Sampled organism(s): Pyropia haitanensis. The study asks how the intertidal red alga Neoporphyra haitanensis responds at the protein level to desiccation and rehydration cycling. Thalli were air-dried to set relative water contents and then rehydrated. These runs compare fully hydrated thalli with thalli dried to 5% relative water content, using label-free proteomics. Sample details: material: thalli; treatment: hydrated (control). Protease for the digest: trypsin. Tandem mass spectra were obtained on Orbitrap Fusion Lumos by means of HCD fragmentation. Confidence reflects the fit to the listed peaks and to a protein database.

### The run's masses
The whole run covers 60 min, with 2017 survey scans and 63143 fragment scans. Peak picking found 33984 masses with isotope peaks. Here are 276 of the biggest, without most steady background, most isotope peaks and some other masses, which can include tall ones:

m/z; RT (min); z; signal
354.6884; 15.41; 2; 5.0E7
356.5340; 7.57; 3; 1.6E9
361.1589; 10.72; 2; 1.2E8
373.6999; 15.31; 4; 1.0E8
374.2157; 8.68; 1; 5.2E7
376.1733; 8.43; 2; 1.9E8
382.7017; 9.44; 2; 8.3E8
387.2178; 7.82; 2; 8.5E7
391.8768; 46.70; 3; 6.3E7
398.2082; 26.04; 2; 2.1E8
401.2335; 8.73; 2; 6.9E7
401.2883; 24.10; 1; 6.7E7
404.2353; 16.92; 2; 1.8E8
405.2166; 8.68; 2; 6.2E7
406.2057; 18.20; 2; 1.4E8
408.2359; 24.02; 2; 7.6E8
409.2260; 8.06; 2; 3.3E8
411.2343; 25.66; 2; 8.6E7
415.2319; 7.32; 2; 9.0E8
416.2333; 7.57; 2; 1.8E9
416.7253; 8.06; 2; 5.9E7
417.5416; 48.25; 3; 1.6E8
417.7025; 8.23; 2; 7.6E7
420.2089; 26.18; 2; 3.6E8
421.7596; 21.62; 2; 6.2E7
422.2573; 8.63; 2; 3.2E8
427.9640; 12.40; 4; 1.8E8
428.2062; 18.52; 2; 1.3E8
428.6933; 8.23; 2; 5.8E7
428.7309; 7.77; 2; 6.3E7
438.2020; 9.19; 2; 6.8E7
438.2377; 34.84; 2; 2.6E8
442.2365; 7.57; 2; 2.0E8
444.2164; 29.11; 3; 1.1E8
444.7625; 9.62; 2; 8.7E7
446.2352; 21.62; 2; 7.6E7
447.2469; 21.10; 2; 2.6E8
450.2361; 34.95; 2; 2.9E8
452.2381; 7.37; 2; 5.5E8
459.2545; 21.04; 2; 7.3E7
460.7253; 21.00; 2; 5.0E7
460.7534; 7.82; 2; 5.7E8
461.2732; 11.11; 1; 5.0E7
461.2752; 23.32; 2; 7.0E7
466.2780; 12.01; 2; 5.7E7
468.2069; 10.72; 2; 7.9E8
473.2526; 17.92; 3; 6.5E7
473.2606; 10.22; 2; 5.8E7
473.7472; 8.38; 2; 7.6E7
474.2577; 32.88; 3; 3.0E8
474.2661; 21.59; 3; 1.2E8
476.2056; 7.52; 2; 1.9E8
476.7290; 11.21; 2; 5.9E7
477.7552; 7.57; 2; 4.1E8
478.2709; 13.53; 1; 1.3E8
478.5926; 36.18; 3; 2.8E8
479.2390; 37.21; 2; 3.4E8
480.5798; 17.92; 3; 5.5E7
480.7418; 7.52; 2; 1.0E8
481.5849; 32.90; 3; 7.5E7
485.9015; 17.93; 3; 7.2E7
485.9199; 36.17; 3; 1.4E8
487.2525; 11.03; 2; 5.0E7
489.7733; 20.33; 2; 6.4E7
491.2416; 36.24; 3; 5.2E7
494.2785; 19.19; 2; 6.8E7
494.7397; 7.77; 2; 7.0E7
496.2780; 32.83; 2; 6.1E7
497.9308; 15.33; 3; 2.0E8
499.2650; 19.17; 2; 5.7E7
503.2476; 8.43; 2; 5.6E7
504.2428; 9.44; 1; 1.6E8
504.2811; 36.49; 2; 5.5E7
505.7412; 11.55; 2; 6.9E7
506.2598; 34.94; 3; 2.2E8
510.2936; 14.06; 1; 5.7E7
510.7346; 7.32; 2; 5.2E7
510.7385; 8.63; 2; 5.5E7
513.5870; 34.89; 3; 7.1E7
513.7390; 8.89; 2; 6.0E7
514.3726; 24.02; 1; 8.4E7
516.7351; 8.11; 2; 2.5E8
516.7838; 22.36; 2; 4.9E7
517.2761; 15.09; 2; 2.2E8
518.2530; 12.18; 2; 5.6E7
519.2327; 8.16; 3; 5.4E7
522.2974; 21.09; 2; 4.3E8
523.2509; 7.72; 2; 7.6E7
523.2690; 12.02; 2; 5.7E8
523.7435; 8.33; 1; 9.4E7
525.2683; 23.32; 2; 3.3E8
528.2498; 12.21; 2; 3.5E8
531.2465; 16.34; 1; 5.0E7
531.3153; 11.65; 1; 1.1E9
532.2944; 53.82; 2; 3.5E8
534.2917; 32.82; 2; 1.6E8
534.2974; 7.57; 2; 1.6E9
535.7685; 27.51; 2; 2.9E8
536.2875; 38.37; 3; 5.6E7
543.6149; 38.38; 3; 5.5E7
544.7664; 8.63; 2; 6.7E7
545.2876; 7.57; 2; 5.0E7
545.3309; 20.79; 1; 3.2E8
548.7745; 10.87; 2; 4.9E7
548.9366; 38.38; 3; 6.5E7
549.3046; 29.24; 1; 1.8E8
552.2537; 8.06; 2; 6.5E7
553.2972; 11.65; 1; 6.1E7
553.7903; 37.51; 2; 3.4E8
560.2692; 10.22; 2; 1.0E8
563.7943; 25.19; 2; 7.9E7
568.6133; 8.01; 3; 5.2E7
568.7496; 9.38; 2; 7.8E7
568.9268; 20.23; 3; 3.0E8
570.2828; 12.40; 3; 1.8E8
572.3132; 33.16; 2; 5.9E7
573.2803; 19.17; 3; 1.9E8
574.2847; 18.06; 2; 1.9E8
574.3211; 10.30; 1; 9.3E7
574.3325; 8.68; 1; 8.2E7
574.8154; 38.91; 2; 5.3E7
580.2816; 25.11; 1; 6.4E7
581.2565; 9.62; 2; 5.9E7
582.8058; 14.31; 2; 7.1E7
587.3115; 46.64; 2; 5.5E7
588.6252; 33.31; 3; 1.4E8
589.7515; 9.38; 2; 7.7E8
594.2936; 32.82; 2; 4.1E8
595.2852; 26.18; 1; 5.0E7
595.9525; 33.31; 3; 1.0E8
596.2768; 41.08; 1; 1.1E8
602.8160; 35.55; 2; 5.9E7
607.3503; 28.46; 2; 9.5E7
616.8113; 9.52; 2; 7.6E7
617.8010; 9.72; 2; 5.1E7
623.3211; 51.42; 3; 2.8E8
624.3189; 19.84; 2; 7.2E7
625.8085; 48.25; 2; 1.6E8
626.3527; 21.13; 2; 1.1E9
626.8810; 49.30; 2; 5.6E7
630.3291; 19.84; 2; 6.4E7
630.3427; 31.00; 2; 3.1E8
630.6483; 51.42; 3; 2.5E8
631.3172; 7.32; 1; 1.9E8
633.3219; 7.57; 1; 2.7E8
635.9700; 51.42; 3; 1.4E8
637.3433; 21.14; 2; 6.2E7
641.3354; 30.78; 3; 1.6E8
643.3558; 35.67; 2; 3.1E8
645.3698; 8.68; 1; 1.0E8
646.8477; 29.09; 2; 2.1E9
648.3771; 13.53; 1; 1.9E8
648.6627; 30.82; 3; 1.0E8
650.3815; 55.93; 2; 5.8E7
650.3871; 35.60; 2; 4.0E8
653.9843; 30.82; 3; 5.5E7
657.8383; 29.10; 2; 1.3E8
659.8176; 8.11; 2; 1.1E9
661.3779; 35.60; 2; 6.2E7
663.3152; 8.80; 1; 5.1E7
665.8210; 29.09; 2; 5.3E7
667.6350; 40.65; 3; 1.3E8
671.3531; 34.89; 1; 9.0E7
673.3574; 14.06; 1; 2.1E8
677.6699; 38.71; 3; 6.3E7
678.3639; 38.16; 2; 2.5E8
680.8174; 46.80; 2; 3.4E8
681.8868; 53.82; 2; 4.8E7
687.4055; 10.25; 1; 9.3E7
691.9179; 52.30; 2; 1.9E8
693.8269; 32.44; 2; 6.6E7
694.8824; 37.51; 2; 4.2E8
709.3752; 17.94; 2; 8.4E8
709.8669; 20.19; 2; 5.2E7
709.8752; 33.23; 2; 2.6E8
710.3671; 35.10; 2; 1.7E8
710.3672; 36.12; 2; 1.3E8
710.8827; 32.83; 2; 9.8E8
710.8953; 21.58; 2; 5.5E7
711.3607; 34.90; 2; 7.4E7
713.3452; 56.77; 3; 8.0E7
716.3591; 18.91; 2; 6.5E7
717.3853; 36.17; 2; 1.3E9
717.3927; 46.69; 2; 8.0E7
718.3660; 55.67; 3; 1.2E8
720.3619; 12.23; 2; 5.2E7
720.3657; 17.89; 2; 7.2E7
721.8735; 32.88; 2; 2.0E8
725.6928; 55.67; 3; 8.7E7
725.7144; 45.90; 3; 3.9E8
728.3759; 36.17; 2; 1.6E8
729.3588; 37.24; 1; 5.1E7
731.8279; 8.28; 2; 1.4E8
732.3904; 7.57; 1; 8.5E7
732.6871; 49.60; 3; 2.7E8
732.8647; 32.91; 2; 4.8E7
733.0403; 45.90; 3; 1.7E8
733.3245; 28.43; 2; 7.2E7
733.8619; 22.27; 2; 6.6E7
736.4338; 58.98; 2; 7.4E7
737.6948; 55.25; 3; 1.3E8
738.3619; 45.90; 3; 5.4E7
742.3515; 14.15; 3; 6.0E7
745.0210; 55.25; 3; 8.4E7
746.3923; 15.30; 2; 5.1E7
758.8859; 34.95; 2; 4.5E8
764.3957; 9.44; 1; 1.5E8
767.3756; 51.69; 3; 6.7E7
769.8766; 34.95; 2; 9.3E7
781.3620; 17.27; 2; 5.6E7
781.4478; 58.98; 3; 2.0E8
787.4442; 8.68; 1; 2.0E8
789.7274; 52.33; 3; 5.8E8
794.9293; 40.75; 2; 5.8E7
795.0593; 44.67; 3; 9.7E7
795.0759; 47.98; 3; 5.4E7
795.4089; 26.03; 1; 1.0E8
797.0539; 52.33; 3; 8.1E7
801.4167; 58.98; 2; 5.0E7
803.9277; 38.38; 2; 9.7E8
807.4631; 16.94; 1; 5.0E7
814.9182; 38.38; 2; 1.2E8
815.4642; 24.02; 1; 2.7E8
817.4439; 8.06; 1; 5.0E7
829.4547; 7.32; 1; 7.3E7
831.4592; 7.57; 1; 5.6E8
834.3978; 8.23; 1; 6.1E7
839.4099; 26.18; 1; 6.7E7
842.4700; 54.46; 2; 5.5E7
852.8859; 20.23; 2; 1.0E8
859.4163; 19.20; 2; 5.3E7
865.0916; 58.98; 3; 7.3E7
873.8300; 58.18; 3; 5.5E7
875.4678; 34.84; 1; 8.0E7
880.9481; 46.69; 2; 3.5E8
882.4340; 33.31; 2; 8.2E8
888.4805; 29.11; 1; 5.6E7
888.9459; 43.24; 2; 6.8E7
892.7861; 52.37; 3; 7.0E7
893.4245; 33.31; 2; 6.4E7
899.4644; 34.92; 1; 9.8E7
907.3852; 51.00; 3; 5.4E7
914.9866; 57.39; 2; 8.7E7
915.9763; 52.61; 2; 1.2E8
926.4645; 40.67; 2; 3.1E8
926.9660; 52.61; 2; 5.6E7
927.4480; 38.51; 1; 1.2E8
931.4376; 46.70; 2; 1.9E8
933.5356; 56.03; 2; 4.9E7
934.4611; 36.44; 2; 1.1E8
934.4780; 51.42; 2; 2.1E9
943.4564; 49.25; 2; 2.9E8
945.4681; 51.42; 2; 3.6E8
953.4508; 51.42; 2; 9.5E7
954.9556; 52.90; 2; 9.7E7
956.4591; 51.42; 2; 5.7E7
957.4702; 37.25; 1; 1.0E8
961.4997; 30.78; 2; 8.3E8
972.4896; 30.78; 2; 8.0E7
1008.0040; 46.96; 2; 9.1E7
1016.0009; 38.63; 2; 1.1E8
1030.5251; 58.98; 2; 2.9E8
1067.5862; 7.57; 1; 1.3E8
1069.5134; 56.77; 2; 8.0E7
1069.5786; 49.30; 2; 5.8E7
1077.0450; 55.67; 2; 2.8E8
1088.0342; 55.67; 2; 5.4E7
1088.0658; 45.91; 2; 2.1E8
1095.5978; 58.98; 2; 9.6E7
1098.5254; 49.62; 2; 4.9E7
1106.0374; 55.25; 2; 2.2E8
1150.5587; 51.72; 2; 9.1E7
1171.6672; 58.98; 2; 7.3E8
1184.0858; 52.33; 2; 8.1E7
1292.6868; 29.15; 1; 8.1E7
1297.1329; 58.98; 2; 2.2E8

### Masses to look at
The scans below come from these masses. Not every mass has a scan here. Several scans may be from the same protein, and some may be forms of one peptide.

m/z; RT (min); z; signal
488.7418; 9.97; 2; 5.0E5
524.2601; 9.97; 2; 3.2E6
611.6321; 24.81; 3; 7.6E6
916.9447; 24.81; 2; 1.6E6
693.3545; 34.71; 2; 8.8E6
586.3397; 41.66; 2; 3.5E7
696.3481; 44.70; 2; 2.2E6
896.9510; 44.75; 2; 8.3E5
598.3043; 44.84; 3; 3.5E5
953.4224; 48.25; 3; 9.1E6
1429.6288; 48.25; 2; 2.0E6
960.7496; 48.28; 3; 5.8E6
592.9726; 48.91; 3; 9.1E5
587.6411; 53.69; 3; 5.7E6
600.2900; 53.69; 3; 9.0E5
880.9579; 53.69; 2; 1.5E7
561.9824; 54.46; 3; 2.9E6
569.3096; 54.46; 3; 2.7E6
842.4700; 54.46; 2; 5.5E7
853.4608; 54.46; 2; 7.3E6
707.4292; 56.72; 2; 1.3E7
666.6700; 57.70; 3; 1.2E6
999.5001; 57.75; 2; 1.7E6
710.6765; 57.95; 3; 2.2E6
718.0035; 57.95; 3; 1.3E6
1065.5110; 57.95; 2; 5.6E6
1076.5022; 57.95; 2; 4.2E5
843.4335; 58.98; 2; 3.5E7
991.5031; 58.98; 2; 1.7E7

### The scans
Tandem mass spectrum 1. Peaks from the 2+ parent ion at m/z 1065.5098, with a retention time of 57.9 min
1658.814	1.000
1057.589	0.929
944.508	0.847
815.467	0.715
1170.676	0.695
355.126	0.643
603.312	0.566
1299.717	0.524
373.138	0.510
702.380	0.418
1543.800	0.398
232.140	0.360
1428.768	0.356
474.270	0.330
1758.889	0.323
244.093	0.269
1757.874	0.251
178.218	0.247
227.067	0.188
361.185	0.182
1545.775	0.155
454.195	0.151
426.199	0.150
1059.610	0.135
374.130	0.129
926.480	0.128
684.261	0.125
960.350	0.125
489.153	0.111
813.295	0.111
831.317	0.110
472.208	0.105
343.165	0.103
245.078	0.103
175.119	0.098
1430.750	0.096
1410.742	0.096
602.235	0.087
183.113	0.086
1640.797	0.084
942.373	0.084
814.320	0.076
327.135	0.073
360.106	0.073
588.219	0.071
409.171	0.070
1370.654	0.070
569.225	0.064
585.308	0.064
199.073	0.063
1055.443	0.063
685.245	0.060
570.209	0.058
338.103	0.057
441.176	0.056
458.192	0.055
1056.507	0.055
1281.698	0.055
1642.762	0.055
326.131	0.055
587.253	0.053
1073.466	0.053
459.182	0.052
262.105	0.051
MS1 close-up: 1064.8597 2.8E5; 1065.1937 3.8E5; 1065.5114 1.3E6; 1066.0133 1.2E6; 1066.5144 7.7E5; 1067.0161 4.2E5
Peptide call: EDQVDDEELLELVELEGR (confidence 99%)
Interpreted peaks:
175.119: y(1) +R
232.140: y(2) +G
361.185: y(3) +E
474.270: y(4) +L
603.312: y(5) +E
702.380: y(6) +V
815.467: y(7) +L
944.508: y(8) +E
1057.589: y(9) +L
1170.676: y(10) +L
1299.717: y(11) +E
1428.768: y(12) +E
1543.800: y(13) +D
1658.814: y(14) +D
1757.874: y(15) +V
245.078: b(2) +ED
373.138: b(3) +Q
472.208: b(4) +V
831.317: b(7) +DDE
960.350: b(8) +E
585.308: y(5)-H2O
926.480: y(8)-H2O
1281.698: y(11)-H2O
1410.742: y(12)-H2O
1640.797: y(14)-H2O
227.067: b(2)-H2O
355.126: b(3)-H2O
454.195: b(4)-H2O
569.225: b(5)-H2O
570.209: b(5)-NH3
813.295: b(7)-H2O
1056.507: precursor-H2O 2+
244.093: int. DQ
343.165: int. DQV
360.106: int. DDE
458.192: int. DQVD
1758.889: y(15) M+1

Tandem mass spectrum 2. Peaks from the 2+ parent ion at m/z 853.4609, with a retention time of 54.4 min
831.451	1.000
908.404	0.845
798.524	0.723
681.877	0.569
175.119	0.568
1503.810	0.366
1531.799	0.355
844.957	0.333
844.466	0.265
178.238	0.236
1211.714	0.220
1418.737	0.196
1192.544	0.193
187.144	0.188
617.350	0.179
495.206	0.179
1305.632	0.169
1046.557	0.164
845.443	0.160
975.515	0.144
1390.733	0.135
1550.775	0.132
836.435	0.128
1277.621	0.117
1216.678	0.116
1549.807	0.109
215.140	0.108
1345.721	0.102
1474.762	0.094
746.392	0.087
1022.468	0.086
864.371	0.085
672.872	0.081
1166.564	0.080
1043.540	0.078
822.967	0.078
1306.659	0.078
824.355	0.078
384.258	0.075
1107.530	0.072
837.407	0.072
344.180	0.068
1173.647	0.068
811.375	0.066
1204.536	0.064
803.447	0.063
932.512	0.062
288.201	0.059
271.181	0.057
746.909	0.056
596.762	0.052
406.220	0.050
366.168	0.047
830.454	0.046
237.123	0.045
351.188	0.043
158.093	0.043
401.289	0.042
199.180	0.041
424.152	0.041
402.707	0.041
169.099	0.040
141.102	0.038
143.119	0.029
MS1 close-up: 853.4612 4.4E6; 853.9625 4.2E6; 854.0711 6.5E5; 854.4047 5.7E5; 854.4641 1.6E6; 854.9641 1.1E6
Peptide call: TLEEGLAGDNIGILLR + a sodium ion in place of a proton (+21.982 Da) (site open) (confidence 90%)
Interpreted peaks:
175.119: y(1) +R
288.201: y(2) +L
401.289: y(3) +L
798.524: y(7)
1211.714: y(12)
681.877: y(13) 2+ +E[Cation:Na]
746.392: y(14) 2+ +E
215.140: b(2) +TL
344.180: b(3) +E
495.206: b(4) +E[Cation:Na]
908.404: b(9)
1192.544: b(12) +NIG
1305.632: b(13) +I
1418.737: b(14) +L
1531.799: b(15) +L
158.093: y(1)-NH3
271.181: y(2)-NH3
384.258: y(3)-NH3
1345.721: y(13)-NH3
672.872: y(13)-H2O 2+
1474.762: y(14)-NH3
187.144: a(2)
1503.810: a(15)
844.466: precursor-H2O 2+
844.957: precursor-NH3 2+

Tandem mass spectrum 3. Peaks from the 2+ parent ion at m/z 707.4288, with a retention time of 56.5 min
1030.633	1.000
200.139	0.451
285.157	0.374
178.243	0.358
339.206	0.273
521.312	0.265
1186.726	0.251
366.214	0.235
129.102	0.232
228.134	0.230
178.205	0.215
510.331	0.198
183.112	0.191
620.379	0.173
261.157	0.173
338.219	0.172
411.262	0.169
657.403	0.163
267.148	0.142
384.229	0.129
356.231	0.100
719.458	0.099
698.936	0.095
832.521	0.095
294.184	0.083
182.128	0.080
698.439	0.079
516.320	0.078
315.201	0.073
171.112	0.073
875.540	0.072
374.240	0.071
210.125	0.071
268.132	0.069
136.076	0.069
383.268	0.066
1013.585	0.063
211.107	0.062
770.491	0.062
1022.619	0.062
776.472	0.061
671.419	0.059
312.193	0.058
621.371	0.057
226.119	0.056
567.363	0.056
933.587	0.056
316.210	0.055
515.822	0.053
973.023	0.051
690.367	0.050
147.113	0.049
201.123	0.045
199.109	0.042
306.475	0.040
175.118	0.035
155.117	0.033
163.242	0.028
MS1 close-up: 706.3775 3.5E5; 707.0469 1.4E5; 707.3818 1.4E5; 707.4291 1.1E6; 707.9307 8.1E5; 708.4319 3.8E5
Peptide call: QVGVPTLVVFLNK (confidence 99%)
Interpreted peaks:
147.113: y(1) +K
261.157: y(2) +N
374.240: y(3) +L
521.312: y(4) +F
620.379: y(5) +V
719.458: y(6) +V
832.521: y(7) +L
933.587: y(8) +T
1030.633: y(9) +P
515.822: y(9) 2+
1186.726: y(11) +GV
228.134: b(2) +QV
285.157: b(3) +G
384.229: b(4) +V
129.102: y(1)-H2O
356.231: y(3)-H2O
210.125: b(2)-H2O
211.107: b(2)-NH3
267.148: b(3)-H2O
268.132: b(3)-NH3
366.214: b(4)-H2O
776.472: b(8)-H2O
875.540: b(9)-H2O
1022.619: b(10)-H2O
200.139: a(2)
171.112: int. PT-CO
199.109: int. PT
294.184: int. PTL-H2O
312.193: int. PTL
411.262: int. VPTL
510.331: int. PTLVV
657.403: int. PTLVVF

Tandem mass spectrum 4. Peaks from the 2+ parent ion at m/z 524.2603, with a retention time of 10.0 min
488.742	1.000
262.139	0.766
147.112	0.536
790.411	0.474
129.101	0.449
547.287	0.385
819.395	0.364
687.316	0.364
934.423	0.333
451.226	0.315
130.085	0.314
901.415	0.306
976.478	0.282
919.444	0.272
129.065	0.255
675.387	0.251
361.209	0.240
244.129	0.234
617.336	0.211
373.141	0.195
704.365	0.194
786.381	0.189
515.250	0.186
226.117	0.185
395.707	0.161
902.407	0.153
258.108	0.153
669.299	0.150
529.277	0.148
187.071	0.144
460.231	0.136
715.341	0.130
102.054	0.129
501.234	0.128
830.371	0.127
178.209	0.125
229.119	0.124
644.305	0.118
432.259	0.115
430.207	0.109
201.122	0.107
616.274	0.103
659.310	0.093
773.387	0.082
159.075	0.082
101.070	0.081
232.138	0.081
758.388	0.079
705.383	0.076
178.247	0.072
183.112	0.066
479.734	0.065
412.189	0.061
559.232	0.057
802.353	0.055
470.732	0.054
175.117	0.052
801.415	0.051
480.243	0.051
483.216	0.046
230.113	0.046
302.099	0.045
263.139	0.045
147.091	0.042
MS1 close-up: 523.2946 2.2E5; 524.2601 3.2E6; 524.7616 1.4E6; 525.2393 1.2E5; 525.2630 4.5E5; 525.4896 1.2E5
Peptide call: AGEDKWVDK (confidence 99%)
Interpreted peaks:
147.112: y(1) +K
262.139: y(2) +D
361.209: y(3) +V
547.287: y(4) +W
675.387: y(5) +K
790.411: y(6) +D
395.707: y(6) 2+
919.444: y(7) +E
460.231: y(7) 2+
976.478: y(8) +G
488.742: y(8) 2+
129.065: b(2) +AG
258.108: b(3) +E
373.141: b(4) +D
501.234: b(5) +K
687.316: b(6) +W
786.381: b(7) +V
901.415: b(8) +D
129.101: y(1)-H2O
130.085: y(1)-NH3
244.129: y(2)-H2O
529.277: y(4)-H2O
773.387: y(6)-NH3
451.226: y(7)-H2O 2+
479.734: y(8)-H2O 2+
483.216: b(5)-H2O
669.299: b(6)-H2O
101.070: a(2)
230.113: a(3)
758.388: a(7)
515.250: precursor-H2O 2+
159.075: int. GE-CO
187.071: int. GE
302.099: int. GED
430.207: int. DKW
102.054: E immonium

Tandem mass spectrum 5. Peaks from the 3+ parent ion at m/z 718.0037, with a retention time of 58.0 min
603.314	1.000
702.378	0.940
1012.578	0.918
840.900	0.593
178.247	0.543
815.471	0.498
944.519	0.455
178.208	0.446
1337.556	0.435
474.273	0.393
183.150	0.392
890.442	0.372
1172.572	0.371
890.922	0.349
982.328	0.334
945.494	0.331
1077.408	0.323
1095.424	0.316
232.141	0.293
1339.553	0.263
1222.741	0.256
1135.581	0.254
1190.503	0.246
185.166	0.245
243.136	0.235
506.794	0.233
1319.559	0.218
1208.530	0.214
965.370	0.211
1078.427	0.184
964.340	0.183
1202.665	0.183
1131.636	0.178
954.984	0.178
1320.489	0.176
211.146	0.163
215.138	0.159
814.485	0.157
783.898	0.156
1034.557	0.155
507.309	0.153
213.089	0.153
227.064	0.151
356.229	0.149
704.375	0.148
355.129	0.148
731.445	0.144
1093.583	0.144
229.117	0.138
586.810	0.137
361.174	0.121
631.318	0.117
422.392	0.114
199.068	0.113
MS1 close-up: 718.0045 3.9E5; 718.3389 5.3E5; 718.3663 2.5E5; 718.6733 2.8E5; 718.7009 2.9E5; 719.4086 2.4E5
Relative to scan 1, this peptide measures about 21.98 Da heavier. Recurring here: that scan's y(2), y(4), y(5), y(6), y(7) and y(8). Moved by the same mass: scan 1's b(8) to 982.328.
Peptide call: EDQVDDEELLELVELEGR with a sodium ion in place of a proton (+21.982 Da) (unlocalised) (confidence 90%)
Interpreted peaks:
232.141: y(2) +GR
474.273: y(4) +LE
603.314: y(5) +E
702.378: y(6) +V
815.471: y(7) +L
944.519: y(8) +E
840.900: y(14) 2+
890.442: y(15) 2+ +V
982.328: b(8)
1095.424: b(9) +L
1337.556: b(11) +LE
227.064: b(2)-H2O
355.129: b(3)-H2O
964.340: b(8)-H2O
1077.408: b(9)-H2O
1190.503: b(10)-H2O
1319.559: b(11)-H2O
1320.489: b(11)-NH3
243.136: int. EL

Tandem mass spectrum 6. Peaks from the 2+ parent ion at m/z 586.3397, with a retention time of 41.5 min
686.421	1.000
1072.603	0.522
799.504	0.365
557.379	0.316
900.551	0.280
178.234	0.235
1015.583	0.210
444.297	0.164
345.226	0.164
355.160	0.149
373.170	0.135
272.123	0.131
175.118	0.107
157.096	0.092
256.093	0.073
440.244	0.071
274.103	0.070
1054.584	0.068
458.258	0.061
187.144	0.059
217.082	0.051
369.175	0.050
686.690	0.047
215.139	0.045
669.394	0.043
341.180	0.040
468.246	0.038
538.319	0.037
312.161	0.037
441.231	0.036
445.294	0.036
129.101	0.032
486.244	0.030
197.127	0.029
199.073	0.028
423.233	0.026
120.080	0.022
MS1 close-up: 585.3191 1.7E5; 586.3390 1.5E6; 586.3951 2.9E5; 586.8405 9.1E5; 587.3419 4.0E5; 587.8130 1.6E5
Peptide call: VGDTIEIVGLR (confidence 99%)
Interpreted peaks:
175.118: y(1) +R
345.226: y(3) +GL
444.297: y(4) +V
557.379: y(5) +I
686.421: y(6) +E
799.504: y(7) +I
900.551: y(8) +T
1015.583: y(9) +D
1072.603: y(10) +G
157.096: b(2) +VG
272.123: b(3) +D
373.170: b(4) +T
669.394: y(6)-NH3
1054.584: y(10)-H2O
355.160: b(4)-H2O
468.246: b(5)-H2O
129.101: a(2)
187.144: int. TI-CO
197.127: int. TI-H2O
199.073: int. DT-H2O
215.139: int. TI
217.082: int. DT
256.093: int. GDT-H2O
274.103: int. GDT

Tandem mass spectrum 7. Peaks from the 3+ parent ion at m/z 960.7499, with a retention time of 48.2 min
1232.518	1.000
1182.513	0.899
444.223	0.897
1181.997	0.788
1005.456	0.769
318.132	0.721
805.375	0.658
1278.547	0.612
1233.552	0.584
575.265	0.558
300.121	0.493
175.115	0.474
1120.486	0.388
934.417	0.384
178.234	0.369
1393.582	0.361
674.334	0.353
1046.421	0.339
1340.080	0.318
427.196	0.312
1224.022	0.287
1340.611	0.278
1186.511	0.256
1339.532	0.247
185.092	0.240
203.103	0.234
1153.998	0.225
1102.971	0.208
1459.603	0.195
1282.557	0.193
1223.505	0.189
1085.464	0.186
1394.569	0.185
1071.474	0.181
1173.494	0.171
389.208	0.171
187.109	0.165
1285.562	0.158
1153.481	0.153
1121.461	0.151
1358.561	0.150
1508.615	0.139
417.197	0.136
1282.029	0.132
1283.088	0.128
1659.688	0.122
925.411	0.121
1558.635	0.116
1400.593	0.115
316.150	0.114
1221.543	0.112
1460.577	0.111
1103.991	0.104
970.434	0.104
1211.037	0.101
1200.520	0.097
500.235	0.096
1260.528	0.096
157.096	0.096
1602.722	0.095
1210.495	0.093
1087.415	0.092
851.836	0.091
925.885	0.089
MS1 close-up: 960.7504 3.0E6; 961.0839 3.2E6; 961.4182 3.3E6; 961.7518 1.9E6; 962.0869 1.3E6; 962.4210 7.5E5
Peptide call: TTDVTGTINQFTADDGTDAEMVMPGDR plus a sodium ion in place of a proton (+21.982 Da), site not determined (confidence 90%)
Interpreted peaks:
175.115: y(1) +R
444.223: y(4) +PGD
674.334: y(6) +VM
805.375: y(7) +M
934.417: y(8) +E
1005.456: y(9) +A
1120.486: y(10) +D
1221.543: y(11) +T
1278.547: y(12) +G
1393.582: y(13) +D
851.836: y(16) 2+ +TAD[Cation:Na]
1046.421: y(19) 2+ +NQF
1102.971: y(20) 2+ +I
1153.481: y(21) 2+ +T
1181.997: y(22) 2+ +G
1232.518: y(23) 2+ +T
203.103: b(2) +TT
318.132: b(3) +D
417.197: b(4) +V
575.265: b(6) +TG
1659.688: b(16)
427.196: y(4)-NH3
1260.528: y(12)-H2O
1173.494: y(22)-NH3 2+
1223.505: y(23)-H2O 2+
1224.022: y(23)-NH3 2+
185.092: b(2)-H2O
300.121: b(3)-H2O
500.235: b(5)-H2O
316.150: int. TDV

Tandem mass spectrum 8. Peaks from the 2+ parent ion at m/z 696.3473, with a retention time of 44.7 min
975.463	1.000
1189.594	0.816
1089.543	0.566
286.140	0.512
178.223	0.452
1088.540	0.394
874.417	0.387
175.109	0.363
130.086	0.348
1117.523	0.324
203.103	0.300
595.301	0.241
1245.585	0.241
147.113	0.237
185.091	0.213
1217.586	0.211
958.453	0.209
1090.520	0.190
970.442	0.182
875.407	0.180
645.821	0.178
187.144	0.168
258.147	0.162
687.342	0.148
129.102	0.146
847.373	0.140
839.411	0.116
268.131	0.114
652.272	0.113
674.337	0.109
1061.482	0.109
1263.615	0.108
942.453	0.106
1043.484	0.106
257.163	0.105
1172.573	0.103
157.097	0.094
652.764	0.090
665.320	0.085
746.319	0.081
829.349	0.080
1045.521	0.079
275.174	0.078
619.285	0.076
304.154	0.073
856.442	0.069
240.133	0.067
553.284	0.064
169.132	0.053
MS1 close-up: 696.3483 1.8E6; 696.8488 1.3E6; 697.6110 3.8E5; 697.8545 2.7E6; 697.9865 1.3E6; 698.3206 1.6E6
Peptide call: TTTITGLEMFQK, carrying a sodium ion in place of a proton (+21.982 Da) at an undetermined site (confidence 90%)
Interpreted peaks:
147.113: y(1) +K
275.174: y(2) +Q
553.284: y(4) +MF
874.417: y(7) +GLE[Cation:Na]
975.463: y(8) +T
1088.540: y(9) +I
1189.594: y(10) +T
595.301: y(10) 2+
645.821: y(11) 2+ +T
203.103: b(2) +TT
304.154: b(3) +T
839.411: b(8)
970.442: b(9) +M
1117.523: b(10) +F
1245.585: b(11) +Q
129.102: y(1)-H2O
130.086: y(1)-NH3
257.163: y(2)-H2O
258.147: y(2)-NH3
1172.573: y(10)-NH3
185.091: b(2)-H2O
286.140: b(3)-H2O
175.109: a(2)
1217.586: a(11)
687.342: precursor-H2O 2+

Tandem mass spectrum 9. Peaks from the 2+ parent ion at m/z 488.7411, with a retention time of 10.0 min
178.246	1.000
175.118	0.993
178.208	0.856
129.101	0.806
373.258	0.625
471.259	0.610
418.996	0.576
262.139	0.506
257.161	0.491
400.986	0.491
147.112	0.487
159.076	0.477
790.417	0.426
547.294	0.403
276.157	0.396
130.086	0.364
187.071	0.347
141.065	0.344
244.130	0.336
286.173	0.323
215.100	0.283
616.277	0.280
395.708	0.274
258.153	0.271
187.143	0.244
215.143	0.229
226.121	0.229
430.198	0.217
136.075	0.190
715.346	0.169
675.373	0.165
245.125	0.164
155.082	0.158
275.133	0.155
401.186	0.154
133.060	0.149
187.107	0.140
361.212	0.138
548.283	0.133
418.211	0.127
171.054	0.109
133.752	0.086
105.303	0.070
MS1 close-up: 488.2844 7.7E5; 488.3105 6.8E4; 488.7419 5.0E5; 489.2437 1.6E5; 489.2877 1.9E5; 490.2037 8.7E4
Relative to scan 4, this peptide measures about 71.04 Da lighter. The two peak together, so the shorter may have broken off the longer in the ion source. Recurring here: that scan's y(1), y(2), y(3), y(4), y(5), y(6) and y(6) 2+. Shifted by that mass: scan 4's b(3) to 187.071 (b(2) here), b(5) to 430.198 (b(4) here), b(6) to 616.277 (b(5) here), b(7) to 715.346 (b(6) here).
Peptide call: GEDKWVDK (confidence 99%)
Interpreted peaks:
147.112: y(1) +K
262.139: y(2) +D
361.212: y(3) +V
547.294: y(4) +W
675.373: y(5) +K
790.417: y(6) +D
395.708: y(6) 2+
187.071: b(2) +GE
430.198: b(4) +DK
616.277: b(5) +W
715.346: b(6) +V
130.086: y(1)-NH3
244.130: y(2)-H2O
159.076: a(2)
401.186: int. WVD

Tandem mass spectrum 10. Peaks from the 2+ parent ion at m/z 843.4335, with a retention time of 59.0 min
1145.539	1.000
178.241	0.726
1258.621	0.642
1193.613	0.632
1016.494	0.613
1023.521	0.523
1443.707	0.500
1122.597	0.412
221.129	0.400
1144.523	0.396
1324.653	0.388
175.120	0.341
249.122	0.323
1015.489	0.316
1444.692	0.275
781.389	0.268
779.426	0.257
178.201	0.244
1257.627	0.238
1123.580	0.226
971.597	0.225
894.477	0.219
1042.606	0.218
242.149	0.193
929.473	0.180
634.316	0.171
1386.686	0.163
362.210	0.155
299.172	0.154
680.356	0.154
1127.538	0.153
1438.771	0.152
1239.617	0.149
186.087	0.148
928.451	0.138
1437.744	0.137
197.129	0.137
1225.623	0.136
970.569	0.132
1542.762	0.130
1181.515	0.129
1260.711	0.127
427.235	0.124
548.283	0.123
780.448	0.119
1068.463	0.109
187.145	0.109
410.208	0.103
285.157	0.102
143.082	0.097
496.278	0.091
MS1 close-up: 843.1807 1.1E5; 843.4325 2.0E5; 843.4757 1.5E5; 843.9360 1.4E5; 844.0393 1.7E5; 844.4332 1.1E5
Peptide call: TFLMAVEDVFSITGR (confidence 99%)
Interpreted peaks:
175.120: y(1) +R
779.426: y(7)
894.477: y(8) +D
1023.521: y(9) +E
1122.597: y(10) +V
1193.613: y(11) +A
1324.653: y(12) +M
1437.744: y(13) +L
249.122: b(2) +TF
362.210: b(3) +L
221.129: a(2)

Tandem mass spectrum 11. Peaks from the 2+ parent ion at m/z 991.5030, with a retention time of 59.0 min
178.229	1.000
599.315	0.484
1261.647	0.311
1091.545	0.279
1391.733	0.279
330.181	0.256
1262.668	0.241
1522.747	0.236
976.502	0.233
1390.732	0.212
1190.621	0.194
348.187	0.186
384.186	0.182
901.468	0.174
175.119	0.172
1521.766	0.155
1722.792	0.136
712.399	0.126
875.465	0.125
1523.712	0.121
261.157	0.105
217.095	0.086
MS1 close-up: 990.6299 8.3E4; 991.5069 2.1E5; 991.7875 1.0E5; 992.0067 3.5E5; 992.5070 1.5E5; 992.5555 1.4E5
Peptide call: IFSLMEAVDTYIPTPER (confidence 99%)
Interpreted peaks:
175.119: y(1) +R
599.315: y(5)
712.399: y(6) +I
875.465: y(7) +Y
976.502: y(8) +T
1091.545: y(9) +D
1190.621: y(10) +V
1261.647: y(11) +A
261.157: b(2) +IF
348.187: b(3) +S
384.186: y(3)-NH3
330.181: b(3)-H2O

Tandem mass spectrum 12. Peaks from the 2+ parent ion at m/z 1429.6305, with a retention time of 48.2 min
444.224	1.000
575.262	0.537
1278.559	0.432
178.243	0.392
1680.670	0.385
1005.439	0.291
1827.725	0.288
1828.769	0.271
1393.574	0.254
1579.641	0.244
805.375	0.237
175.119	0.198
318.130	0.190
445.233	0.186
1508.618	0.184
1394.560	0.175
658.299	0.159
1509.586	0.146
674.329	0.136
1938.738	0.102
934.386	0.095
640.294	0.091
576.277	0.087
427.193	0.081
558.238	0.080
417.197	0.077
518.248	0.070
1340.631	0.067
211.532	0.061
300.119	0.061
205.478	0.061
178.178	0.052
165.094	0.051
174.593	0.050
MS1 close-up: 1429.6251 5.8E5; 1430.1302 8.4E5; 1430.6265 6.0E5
Relative to scan 7, the neutral mass is about 21.98 Da lighter. The peaks in common include scan 7's b(6), y(1), y(4), y(6), y(7), y(9), y(12) and y(13).
Peptide call: TTDVTGTINQFTADDGTDAEMVMPGDR (confidence 99%)
Interpreted peaks:
175.119: y(1) +R
444.224: y(4) +PGD
674.329: y(6) +VM
805.375: y(7) +M
1005.439: y(9) +AE
1278.559: y(12) +GTD
1393.574: y(13) +D
1508.618: y(14) +D
1579.641: y(15) +A
1680.670: y(16) +T
1827.725: y(17) +F
318.130: b(3) +TTD
417.197: b(4) +V
518.248: b(5) +T
575.262: b(6) +G
427.193: y(4)-NH3
558.238: y(5)-NH3
300.119: b(3)-H2O
658.299: b(7)-H2O

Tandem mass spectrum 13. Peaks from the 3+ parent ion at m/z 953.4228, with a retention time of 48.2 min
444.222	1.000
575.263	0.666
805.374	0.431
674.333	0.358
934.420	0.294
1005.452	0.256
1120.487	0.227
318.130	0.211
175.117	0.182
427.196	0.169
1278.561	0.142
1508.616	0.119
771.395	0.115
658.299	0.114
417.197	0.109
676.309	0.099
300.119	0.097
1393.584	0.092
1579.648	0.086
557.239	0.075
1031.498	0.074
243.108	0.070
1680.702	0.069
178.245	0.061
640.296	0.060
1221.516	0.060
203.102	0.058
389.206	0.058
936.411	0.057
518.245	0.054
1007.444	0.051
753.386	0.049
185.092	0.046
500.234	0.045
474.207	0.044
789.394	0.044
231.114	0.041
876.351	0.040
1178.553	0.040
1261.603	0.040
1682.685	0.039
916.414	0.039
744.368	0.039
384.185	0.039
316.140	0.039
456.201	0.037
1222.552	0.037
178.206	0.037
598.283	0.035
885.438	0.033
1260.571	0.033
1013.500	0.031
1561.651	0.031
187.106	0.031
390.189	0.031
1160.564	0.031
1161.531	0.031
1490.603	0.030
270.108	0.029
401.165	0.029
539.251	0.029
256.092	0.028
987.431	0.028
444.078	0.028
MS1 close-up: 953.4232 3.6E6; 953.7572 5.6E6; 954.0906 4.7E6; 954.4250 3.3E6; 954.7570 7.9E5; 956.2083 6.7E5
Same neutral mass as scan 12, in a different charge state and at about the same time. Shared peaks include scan 12's y(6), y(7), y(9), y(12), y(13), y(14), y(15) and y(16).
Peptide call: TTDVTGTINQFTADDGTDAEMVMPGDR (confidence 99%)
Interpreted peaks:
175.117: y(1) +R
444.222: y(4) +PGD
674.333: y(6) +VM
805.374: y(7) +M
934.420: y(8) +E
1005.452: y(9) +A
1120.487: y(10) +D
1221.516: y(11) +T
1278.561: y(12) +G
1393.584: y(13) +D
1508.616: y(14) +D
1579.648: y(15) +A
1680.702: y(16) +T
203.102: b(2) +TT
318.130: b(3) +D
417.197: b(4) +V
518.245: b(5) +T
575.263: b(6) +G
676.309: b(7) +T
789.394: b(8) +I
1031.498: b(10) +NQ
1178.553: b(11) +F
427.196: y(4)-NH3
916.414: y(8)-H2O
987.431: y(9)-H2O
1490.603: y(14)-H2O
1561.651: y(15)-H2O
185.092: b(2)-H2O
300.119: b(3)-H2O
500.234: b(5)-H2O
658.299: b(7)-H2O
771.395: b(8)-H2O
885.438: b(9)-H2O
1013.500: b(10)-H2O
1160.564: b(11)-H2O
1161.531: b(11)-NH3
1261.603: b(12)-H2O
389.206: a(4)
243.108: int. NQ
270.108: int. PGD

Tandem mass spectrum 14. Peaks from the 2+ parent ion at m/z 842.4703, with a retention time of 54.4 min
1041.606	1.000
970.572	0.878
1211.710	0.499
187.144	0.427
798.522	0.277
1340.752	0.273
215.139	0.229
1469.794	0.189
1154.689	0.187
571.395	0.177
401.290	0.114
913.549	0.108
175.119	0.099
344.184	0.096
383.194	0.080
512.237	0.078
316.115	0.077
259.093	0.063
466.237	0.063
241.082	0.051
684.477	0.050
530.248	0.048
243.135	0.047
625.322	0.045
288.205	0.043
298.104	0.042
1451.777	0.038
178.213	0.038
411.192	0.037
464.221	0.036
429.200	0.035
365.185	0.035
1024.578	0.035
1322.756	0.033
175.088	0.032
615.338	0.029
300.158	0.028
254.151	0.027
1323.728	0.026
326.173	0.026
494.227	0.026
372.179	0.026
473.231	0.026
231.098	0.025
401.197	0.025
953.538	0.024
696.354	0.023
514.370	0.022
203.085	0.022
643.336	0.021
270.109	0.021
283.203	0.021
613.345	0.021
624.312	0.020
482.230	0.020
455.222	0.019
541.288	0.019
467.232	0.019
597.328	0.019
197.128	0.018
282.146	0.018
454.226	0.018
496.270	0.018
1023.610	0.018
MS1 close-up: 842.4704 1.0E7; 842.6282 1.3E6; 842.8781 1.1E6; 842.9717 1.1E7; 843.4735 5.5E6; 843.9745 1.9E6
Relative to scan 2, the neutral mass is about 21.98 Da lighter. The peaks in common include scan 2's b(2), b(3), y(1), y(2), y(3), y(7) and y(12). Shifted by that mass: that scan's b(4) to 473.231.
Peptide call: TLEEGLAGDNIGILLR (confidence 99%)
Interpreted peaks:
175.119: y(1) +R
288.205: y(2) +L
401.290: y(3) +L
514.370: y(4) +I
571.395: y(5) +G
684.477: y(6) +I
798.522: y(7) +N
913.549: y(8) +D
970.572: y(9) +G
1041.606: y(10) +A
1154.689: y(11) +L
1211.710: y(12) +G
1340.752: y(13) +E
1469.794: y(14) +E
215.139: b(2) +TL
344.184: b(3) +E
473.231: b(4) +E
530.248: b(5) +G
643.336: b(6) +L
953.538: y(9)-NH3
1023.610: y(10)-H2O
1024.578: y(10)-NH3
1322.756: y(13)-H2O
1323.728: y(13)-NH3
1451.777: y(14)-H2O
197.128: b(2)-H2O
326.173: b(3)-H2O
455.222: b(4)-H2O
512.237: b(5)-H2O
625.322: b(6)-H2O
696.354: b(7)-H2O
187.144: a(2)
615.338: a(6)
231.098: int. EE-CO
241.082: int. EE-H2O
243.135: int. LE
259.093: int. EE
282.146: int. EGL-H2O
298.104: int. EEG-H2O
300.158: int. EGL
316.115: int. EEG
372.179: int. LEE
429.200: int. LEEG

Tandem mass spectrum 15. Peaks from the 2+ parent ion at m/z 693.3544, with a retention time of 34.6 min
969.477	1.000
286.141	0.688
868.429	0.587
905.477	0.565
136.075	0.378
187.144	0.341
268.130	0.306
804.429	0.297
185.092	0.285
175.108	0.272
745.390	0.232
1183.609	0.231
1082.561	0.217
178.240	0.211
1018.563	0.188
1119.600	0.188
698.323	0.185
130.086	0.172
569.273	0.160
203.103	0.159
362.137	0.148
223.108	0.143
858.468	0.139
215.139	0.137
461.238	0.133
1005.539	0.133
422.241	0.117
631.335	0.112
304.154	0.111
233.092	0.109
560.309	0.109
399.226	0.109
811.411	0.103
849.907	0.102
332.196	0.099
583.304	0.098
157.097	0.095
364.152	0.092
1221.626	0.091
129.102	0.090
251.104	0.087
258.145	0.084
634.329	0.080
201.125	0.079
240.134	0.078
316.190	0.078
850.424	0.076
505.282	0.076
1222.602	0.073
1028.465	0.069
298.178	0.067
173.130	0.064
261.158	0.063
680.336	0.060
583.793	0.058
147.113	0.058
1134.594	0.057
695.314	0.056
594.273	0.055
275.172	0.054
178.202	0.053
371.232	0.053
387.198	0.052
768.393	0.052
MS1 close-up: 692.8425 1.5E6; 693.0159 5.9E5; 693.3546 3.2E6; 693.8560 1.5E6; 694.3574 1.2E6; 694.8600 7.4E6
Compared with scan 8, the neutral mass is about 5.99 Da lighter. Shared peaks include that scan's b(2), b(3), y(1) and y(2). Shifted by that mass: scan 8's y(7) to 868.429, y(8) to 969.477, y(9) to 1082.561, y(10) to 1183.609.
Peptide call: TTTITGLEM[Oxidation]FQK (confidence 99%)
Interpreted peaks:
147.113: y(1) +K
275.172: y(2) +Q
422.241: y(3) +F
569.273: y(4) +M[Oxidation]
698.323: y(5) +E
811.411: y(6) +L
868.429: y(7) +G
969.477: y(8) +T
1082.561: y(9) +I
1183.609: y(10) +T
203.103: b(2) +TT
304.154: b(3) +T
129.102: y(1)-H2O
130.086: y(1)-NH3
258.145: y(2)-NH3
505.282: y(4)-CH4SO
804.429: y(7)-CH4SO
850.424: y(7)-H2O
905.477: y(8)-CH4SO
1018.563: y(9)-CH4SO
583.304: y(10)-H2O 2+
583.793: y(10)-NH3 2+
634.329: y(11)-NH3 2+
185.092: b(2)-H2O
286.141: b(3)-H2O
399.226: b(4)-H2O
175.108: a(2)
187.144: int. TI-CO
215.139: int. TI
298.178: int. TTI-H2O
316.190: int. TTI

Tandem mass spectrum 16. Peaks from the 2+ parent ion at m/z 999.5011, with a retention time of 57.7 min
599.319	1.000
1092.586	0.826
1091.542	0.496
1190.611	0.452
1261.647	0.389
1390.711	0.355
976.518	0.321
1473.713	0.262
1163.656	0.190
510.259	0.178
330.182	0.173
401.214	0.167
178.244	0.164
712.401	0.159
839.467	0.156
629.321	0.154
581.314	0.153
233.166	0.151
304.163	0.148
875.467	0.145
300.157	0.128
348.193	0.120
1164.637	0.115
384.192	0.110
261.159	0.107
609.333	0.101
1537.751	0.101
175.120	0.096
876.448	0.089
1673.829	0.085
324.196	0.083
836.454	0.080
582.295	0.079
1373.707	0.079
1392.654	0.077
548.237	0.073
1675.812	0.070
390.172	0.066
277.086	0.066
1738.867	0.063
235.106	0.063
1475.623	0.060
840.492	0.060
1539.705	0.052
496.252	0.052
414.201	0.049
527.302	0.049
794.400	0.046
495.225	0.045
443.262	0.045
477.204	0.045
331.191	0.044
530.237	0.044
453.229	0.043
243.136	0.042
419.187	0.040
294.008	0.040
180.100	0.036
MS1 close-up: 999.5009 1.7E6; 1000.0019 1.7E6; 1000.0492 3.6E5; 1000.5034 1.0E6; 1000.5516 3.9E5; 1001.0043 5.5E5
Compared with scan 11, this peptide measures about 16.00 Da heavier. The peaks in common include scan 11's y(1), y(5), y(6), y(7), y(8), y(9), y(10) and y(11).
Peptide call: IFSLM[Oxidation]EAVDTYIPTPER (confidence 99%)
Interpreted peaks:
175.120: y(1) +R
304.163: y(2) +E
401.214: y(3) +P
599.319: y(5) +PT
712.401: y(6) +I
875.467: y(7) +Y
976.518: y(8) +T
1091.542: y(9) +D
1190.611: y(10) +V
1261.647: y(11) +A
261.159: b(2) +IF
348.193: b(3) +S
384.192: y(3)-NH3
582.295: y(5)-NH3
330.182: b(3)-H2O
443.262: b(4)-H2O
233.166: a(2)
277.086: int. M[Oxidation]E
300.157: int. EAV
390.172: int. LM[Oxidation]E
477.204: int. SLM[Oxidation]E

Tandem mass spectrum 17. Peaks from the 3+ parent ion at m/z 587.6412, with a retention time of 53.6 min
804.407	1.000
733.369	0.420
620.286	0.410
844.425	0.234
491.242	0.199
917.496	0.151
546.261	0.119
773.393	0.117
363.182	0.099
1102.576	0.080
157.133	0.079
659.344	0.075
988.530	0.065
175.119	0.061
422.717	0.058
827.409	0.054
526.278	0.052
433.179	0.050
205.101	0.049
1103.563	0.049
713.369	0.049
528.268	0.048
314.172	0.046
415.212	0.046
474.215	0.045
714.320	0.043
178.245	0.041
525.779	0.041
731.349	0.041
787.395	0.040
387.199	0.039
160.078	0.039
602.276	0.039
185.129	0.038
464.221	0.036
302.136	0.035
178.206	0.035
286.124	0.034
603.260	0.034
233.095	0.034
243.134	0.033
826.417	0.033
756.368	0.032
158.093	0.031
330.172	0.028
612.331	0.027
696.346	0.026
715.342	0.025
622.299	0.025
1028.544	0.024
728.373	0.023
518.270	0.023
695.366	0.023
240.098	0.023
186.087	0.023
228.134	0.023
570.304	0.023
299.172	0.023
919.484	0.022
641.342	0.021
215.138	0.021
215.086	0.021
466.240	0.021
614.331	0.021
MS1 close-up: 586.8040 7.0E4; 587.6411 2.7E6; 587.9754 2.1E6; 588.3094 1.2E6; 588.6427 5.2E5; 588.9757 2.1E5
Peptide call: MTAELINAIAIEQGMR (confidence 99%)
Interpreted peaks:
175.119: y(1) +R
363.182: y(3) +GM
491.242: y(4) +Q
620.286: y(5) +E
733.369: y(6) +I
804.407: y(7) +A
917.496: y(8) +I
988.530: y(9) +A
1102.576: y(10) +N
233.095: b(2) +MT
433.179: b(4) +AE
546.261: b(5) +L
659.344: b(6) +I
773.393: b(7) +N
844.425: b(8) +A
1028.544: b(10) +IA
158.093: y(1)-NH3
474.215: y(4)-NH3
602.276: y(5)-H2O
603.260: y(5)-NH3
302.136: y(5)-NH3 2+
215.086: b(2)-H2O
286.124: b(3)-H2O
641.342: b(6)-H2O
756.368: b(7)-NH3
826.417: b(8)-H2O
827.409: b(8)-NH3
205.101: a(2)
518.270: a(5)
157.133: int. AI-CO
185.129: int. AI
186.087: int. NA
215.138: int. EL-CO
228.134: int. IN
243.134: int. EL
299.172: int. INA
314.172: int. AEL

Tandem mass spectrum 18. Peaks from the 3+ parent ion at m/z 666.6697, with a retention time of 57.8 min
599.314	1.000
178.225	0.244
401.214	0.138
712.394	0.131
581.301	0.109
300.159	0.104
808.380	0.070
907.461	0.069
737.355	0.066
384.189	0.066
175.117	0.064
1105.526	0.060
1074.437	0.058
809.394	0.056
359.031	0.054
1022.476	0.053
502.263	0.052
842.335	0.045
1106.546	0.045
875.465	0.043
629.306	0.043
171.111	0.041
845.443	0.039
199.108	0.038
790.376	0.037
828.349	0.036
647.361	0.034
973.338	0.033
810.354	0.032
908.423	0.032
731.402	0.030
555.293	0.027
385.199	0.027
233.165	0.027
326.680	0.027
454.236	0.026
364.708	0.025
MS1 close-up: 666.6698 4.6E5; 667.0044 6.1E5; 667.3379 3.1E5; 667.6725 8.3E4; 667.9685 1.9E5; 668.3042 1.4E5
The same neutral mass as scan 16, at another charge and at about the same time. Shared peaks include that scan's y(1), y(3), y(5), y(6) and y(7).
Peptide call: IFSLM[Oxidation]EAVDTYIPTPER (confidence 99%)
Interpreted peaks:
175.117: y(1) +R
401.214: y(3) +PE
502.263: y(4) +T
599.314: y(5) +P
300.159: y(5) 2+
712.394: y(6) +I
875.465: y(7) +Y
737.355: b(6)
808.380: b(7) +A
907.461: b(8) +V
1022.476: b(9) +D
384.189: y(3)-NH3
581.301: y(5)-H2O
790.376: b(7)-H2O
1105.526: b(10)-H2O
233.165: a(2)
171.111: int. AV
199.108: int. PT

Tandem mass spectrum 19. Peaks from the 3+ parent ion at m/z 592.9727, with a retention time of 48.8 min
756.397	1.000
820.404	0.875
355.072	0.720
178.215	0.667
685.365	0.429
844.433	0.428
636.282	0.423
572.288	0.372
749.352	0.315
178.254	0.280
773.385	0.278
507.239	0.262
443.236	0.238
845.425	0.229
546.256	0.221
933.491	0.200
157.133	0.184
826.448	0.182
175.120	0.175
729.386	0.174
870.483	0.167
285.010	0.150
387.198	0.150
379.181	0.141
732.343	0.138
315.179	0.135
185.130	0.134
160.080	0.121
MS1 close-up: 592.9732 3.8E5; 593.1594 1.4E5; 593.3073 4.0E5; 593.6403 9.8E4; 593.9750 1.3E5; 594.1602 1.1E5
Against scan 17, the neutral mass is about 15.99 Da heavier. Recurring here: scan 17's b(5), b(7), b(8) and y(1). Moved by the same mass: scan 17's y(3) to 379.181, y(4) to 507.239, y(5) to 636.282, y(6) to 749.352, y(7) to 820.404.
Peptide call: MTAELINAIAIEQGM[Oxidation]R (confidence 99%)
Interpreted peaks:
175.120: y(1) +R
379.181: y(3) +GM[Oxidation]
507.239: y(4) +Q
636.282: y(5) +E
749.352: y(6) +I
820.404: y(7) +A
933.491: y(8) +I
546.256: b(5)
773.385: b(7) +IN
844.433: b(8) +A
315.179: y(3)-CH4SO
443.236: y(4)-CH4SO
685.365: y(6)-CH4SO
732.343: y(6)-NH3

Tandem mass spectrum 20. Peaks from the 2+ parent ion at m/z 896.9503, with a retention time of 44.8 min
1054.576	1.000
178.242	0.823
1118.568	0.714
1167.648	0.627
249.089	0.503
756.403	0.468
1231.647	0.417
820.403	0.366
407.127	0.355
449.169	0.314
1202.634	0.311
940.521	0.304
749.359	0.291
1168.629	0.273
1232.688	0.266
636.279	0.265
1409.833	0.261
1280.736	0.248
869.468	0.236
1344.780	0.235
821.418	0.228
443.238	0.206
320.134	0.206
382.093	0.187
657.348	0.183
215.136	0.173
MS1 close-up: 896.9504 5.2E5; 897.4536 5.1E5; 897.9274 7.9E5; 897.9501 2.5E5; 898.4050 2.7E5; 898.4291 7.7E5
Against scan 19, this peptide measures about 15.99 Da heavier. Shared peaks include that scan's y(5), y(6) and y(7).
Peptide call: M[Oxidation]TAELINAIAIEQGM[Oxidation]R (confidence 99%)
Interpreted peaks:
636.279: y(5)
749.359: y(6) +I
820.403: y(7) +A
1118.568: y(10) +NAI
1231.647: y(11) +I
249.089: b(2) +M[Oxidation]T
320.134: b(3) +A
449.169: b(4) +E
443.238: y(4)-CH4SO
756.403: y(7)-CH4SO
940.521: y(9)-CH4SO
1167.648: y(11)-CH4SO
1280.736: y(12)-CH4SO

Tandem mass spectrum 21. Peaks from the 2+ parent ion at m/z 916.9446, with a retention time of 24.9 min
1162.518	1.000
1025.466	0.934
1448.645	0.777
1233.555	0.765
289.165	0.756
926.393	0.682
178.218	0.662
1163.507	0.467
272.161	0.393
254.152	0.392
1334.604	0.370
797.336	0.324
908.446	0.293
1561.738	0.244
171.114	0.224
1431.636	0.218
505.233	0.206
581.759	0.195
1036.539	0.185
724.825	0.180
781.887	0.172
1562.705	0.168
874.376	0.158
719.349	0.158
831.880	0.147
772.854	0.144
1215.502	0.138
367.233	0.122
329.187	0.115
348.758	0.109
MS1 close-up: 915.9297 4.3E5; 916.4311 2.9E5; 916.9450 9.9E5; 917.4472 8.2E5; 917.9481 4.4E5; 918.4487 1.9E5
Peptide call: GITINTAHVEYETDNR (confidence 99%)
Interpreted peaks:
289.165: y(2) +NR
505.233: y(4) +TD
797.336: y(6) +YE
926.393: y(7) +E
1025.466: y(8) +V
1162.518: y(9) +H
581.759: y(9) 2+
1233.555: y(10) +A
1334.604: y(11) +T
1448.645: y(12) +N
724.825: y(12) 2+
1561.738: y(13) +I
831.880: y(14) 2+ +T
171.114: b(2) +GI
272.161: b(3) +T
1036.539: b(10)
772.854: b(14) 2+
1431.636: y(12)-NH3
254.152: b(3)-H2O
367.233: b(4)-H2O
908.446: precursor-NH3 2+

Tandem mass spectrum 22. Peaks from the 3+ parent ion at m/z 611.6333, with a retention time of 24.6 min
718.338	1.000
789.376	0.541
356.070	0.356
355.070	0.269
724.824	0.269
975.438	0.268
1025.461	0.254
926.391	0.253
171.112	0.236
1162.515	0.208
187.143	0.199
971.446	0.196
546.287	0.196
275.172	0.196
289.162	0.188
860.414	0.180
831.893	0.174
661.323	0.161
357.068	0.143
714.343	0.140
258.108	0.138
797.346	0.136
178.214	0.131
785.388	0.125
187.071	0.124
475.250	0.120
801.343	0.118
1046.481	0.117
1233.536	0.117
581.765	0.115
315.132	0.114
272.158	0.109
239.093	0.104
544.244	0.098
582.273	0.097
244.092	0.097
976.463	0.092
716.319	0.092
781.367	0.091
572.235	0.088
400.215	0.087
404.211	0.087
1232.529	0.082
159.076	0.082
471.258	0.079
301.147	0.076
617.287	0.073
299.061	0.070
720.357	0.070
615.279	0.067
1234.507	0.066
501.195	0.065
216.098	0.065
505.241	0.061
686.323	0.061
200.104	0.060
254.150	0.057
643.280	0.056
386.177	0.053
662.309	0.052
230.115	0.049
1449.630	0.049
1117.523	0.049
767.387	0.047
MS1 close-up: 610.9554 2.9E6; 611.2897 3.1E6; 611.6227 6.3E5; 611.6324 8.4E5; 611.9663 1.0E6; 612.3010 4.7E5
The same neutral mass as scan 21, at another charge and at about the same time. Recurring here: scan 21's y(6), y(7), y(8), y(9), y(9) 2+, y(10), y(12) 2+ and y(14) 2+.
Peptide call: GITINTAHVEYETDNR (confidence 99%)
Interpreted peaks:
289.162: y(2) +NR
505.241: y(4) +TD
797.346: y(6) +YE
926.391: y(7) +E
1025.461: y(8) +V
1162.515: y(9) +H
581.765: y(9) 2+
1233.536: y(10) +A
617.287: y(10) 2+
724.824: y(12) 2+ +NT
781.367: y(13) 2+ +I
831.893: y(14) 2+ +T
171.112: b(2) +GI
272.158: b(3) +T
386.177: y(3)-H2O
716.319: y(12)-NH3 2+
254.150: b(3)-H2O
Another precursor seems to contribute: AVTGAAQDAADAAGDAAEGAK (3+, m/z 610.96): y(3) 275.172, b(6) 471.258, y(5) 475.250, y(6) 546.287, b(8) 714.343, y(8) 718.338, y(9) 789.376, y(10) 860.414, b(11) 971.446, y(11) 975.438, y(12) 1046.481

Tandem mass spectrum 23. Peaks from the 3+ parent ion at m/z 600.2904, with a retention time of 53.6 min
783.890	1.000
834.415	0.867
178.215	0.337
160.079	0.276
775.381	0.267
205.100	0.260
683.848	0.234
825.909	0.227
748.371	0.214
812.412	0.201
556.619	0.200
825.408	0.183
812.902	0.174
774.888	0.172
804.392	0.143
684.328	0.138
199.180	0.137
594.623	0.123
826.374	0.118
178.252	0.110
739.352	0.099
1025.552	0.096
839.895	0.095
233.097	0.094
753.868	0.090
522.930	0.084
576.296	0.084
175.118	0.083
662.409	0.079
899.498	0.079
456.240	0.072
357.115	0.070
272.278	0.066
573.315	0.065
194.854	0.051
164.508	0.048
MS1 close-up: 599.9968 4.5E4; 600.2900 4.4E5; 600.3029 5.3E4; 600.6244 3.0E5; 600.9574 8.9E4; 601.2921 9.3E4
Peptide call: no peptide assigned

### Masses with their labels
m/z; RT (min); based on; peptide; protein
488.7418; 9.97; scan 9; GEDKWVDK; tufA
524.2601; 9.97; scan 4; AGEDKWVDK; a variant or close relative of tufA
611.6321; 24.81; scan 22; GITINTAHVEYETDNR; tufA
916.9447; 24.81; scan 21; GITINTAHVEYETDNR; tufA
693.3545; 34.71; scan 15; TTTITGLEM[Oxidation]FQK; tufA
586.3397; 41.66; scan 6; VGDTIEIVGLR; tufA
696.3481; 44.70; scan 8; TTTITGLEMFQK with a sodium ion in place of a proton (+21.982 Da); the site is not settled; tufA
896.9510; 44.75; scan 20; M[Oxidation]TAELINAIAIEQGM[Oxidation]R; tufA
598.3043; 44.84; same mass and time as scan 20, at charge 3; M[Oxidation]TAELINAIAIEQGM[Oxidation]R; tufA
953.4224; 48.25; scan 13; TTDVTGTINQFTADDGTDAEMVMPGDR; tufA
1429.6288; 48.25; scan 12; TTDVTGTINQFTADDGTDAEMVMPGDR; tufA
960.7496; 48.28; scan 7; TTDVTGTINQFTADDGTDAEMVMPGDR + a sodium ion in place of a proton (+21.982 Da) (site open); tufA
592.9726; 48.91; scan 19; MTAELINAIAIEQGM[Oxidation]R; tufA
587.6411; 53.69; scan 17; MTAELINAIAIEQGMR; tufA
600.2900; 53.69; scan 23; unassigned; -
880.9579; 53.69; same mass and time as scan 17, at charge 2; MTAELINAIAIEQGMR; tufA
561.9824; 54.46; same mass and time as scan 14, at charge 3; TLEEGLAGDNIGILLR; tufA
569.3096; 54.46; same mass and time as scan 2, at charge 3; TLEEGLAGDNIGILLR with a sodium ion in place of a proton (+21.982 Da) (unlocalised); tufA
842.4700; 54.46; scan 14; TLEEGLAGDNIGILLR; tufA
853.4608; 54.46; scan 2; TLEEGLAGDNIGILLR and a sodium ion in place of a proton (+21.982 Da), position not fixed by the fragments; tufA
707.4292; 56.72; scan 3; QVGVPTLVVFLNK; tufA
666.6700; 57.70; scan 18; IFSLM[Oxidation]EAVDTYIPTPER; tufA
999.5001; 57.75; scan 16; IFSLM[Oxidation]EAVDTYIPTPER; tufA
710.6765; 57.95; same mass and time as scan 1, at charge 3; EDQVDDEELLELVELEGR; tufA
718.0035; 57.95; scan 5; EDQVDDEELLELVELEGR + a sodium ion in place of a proton (+21.982 Da) (site open); tufA
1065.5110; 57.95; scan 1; EDQVDDEELLELVELEGR; tufA
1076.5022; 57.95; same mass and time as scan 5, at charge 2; EDQVDDEELLELVELEGR + a sodium ion in place of a proton (+21.982 Da) (site open); tufA
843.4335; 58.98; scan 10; TFLMAVEDVFSITGR; tufA
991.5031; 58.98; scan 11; IFSLMEAVDTYIPTPER; tufA

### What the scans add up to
- Scans 1, 2, 3, 4, 5, 6, 7, 8, 9, 10, 11, 12, 13, 14, 15, 16, 17, 18, 19, 20, 21 and 22: 12 peptides of Elongation factor Tu, chloroplastic (tufA, Q1XDK1, Pyropia yezoensis) or of its close relatives.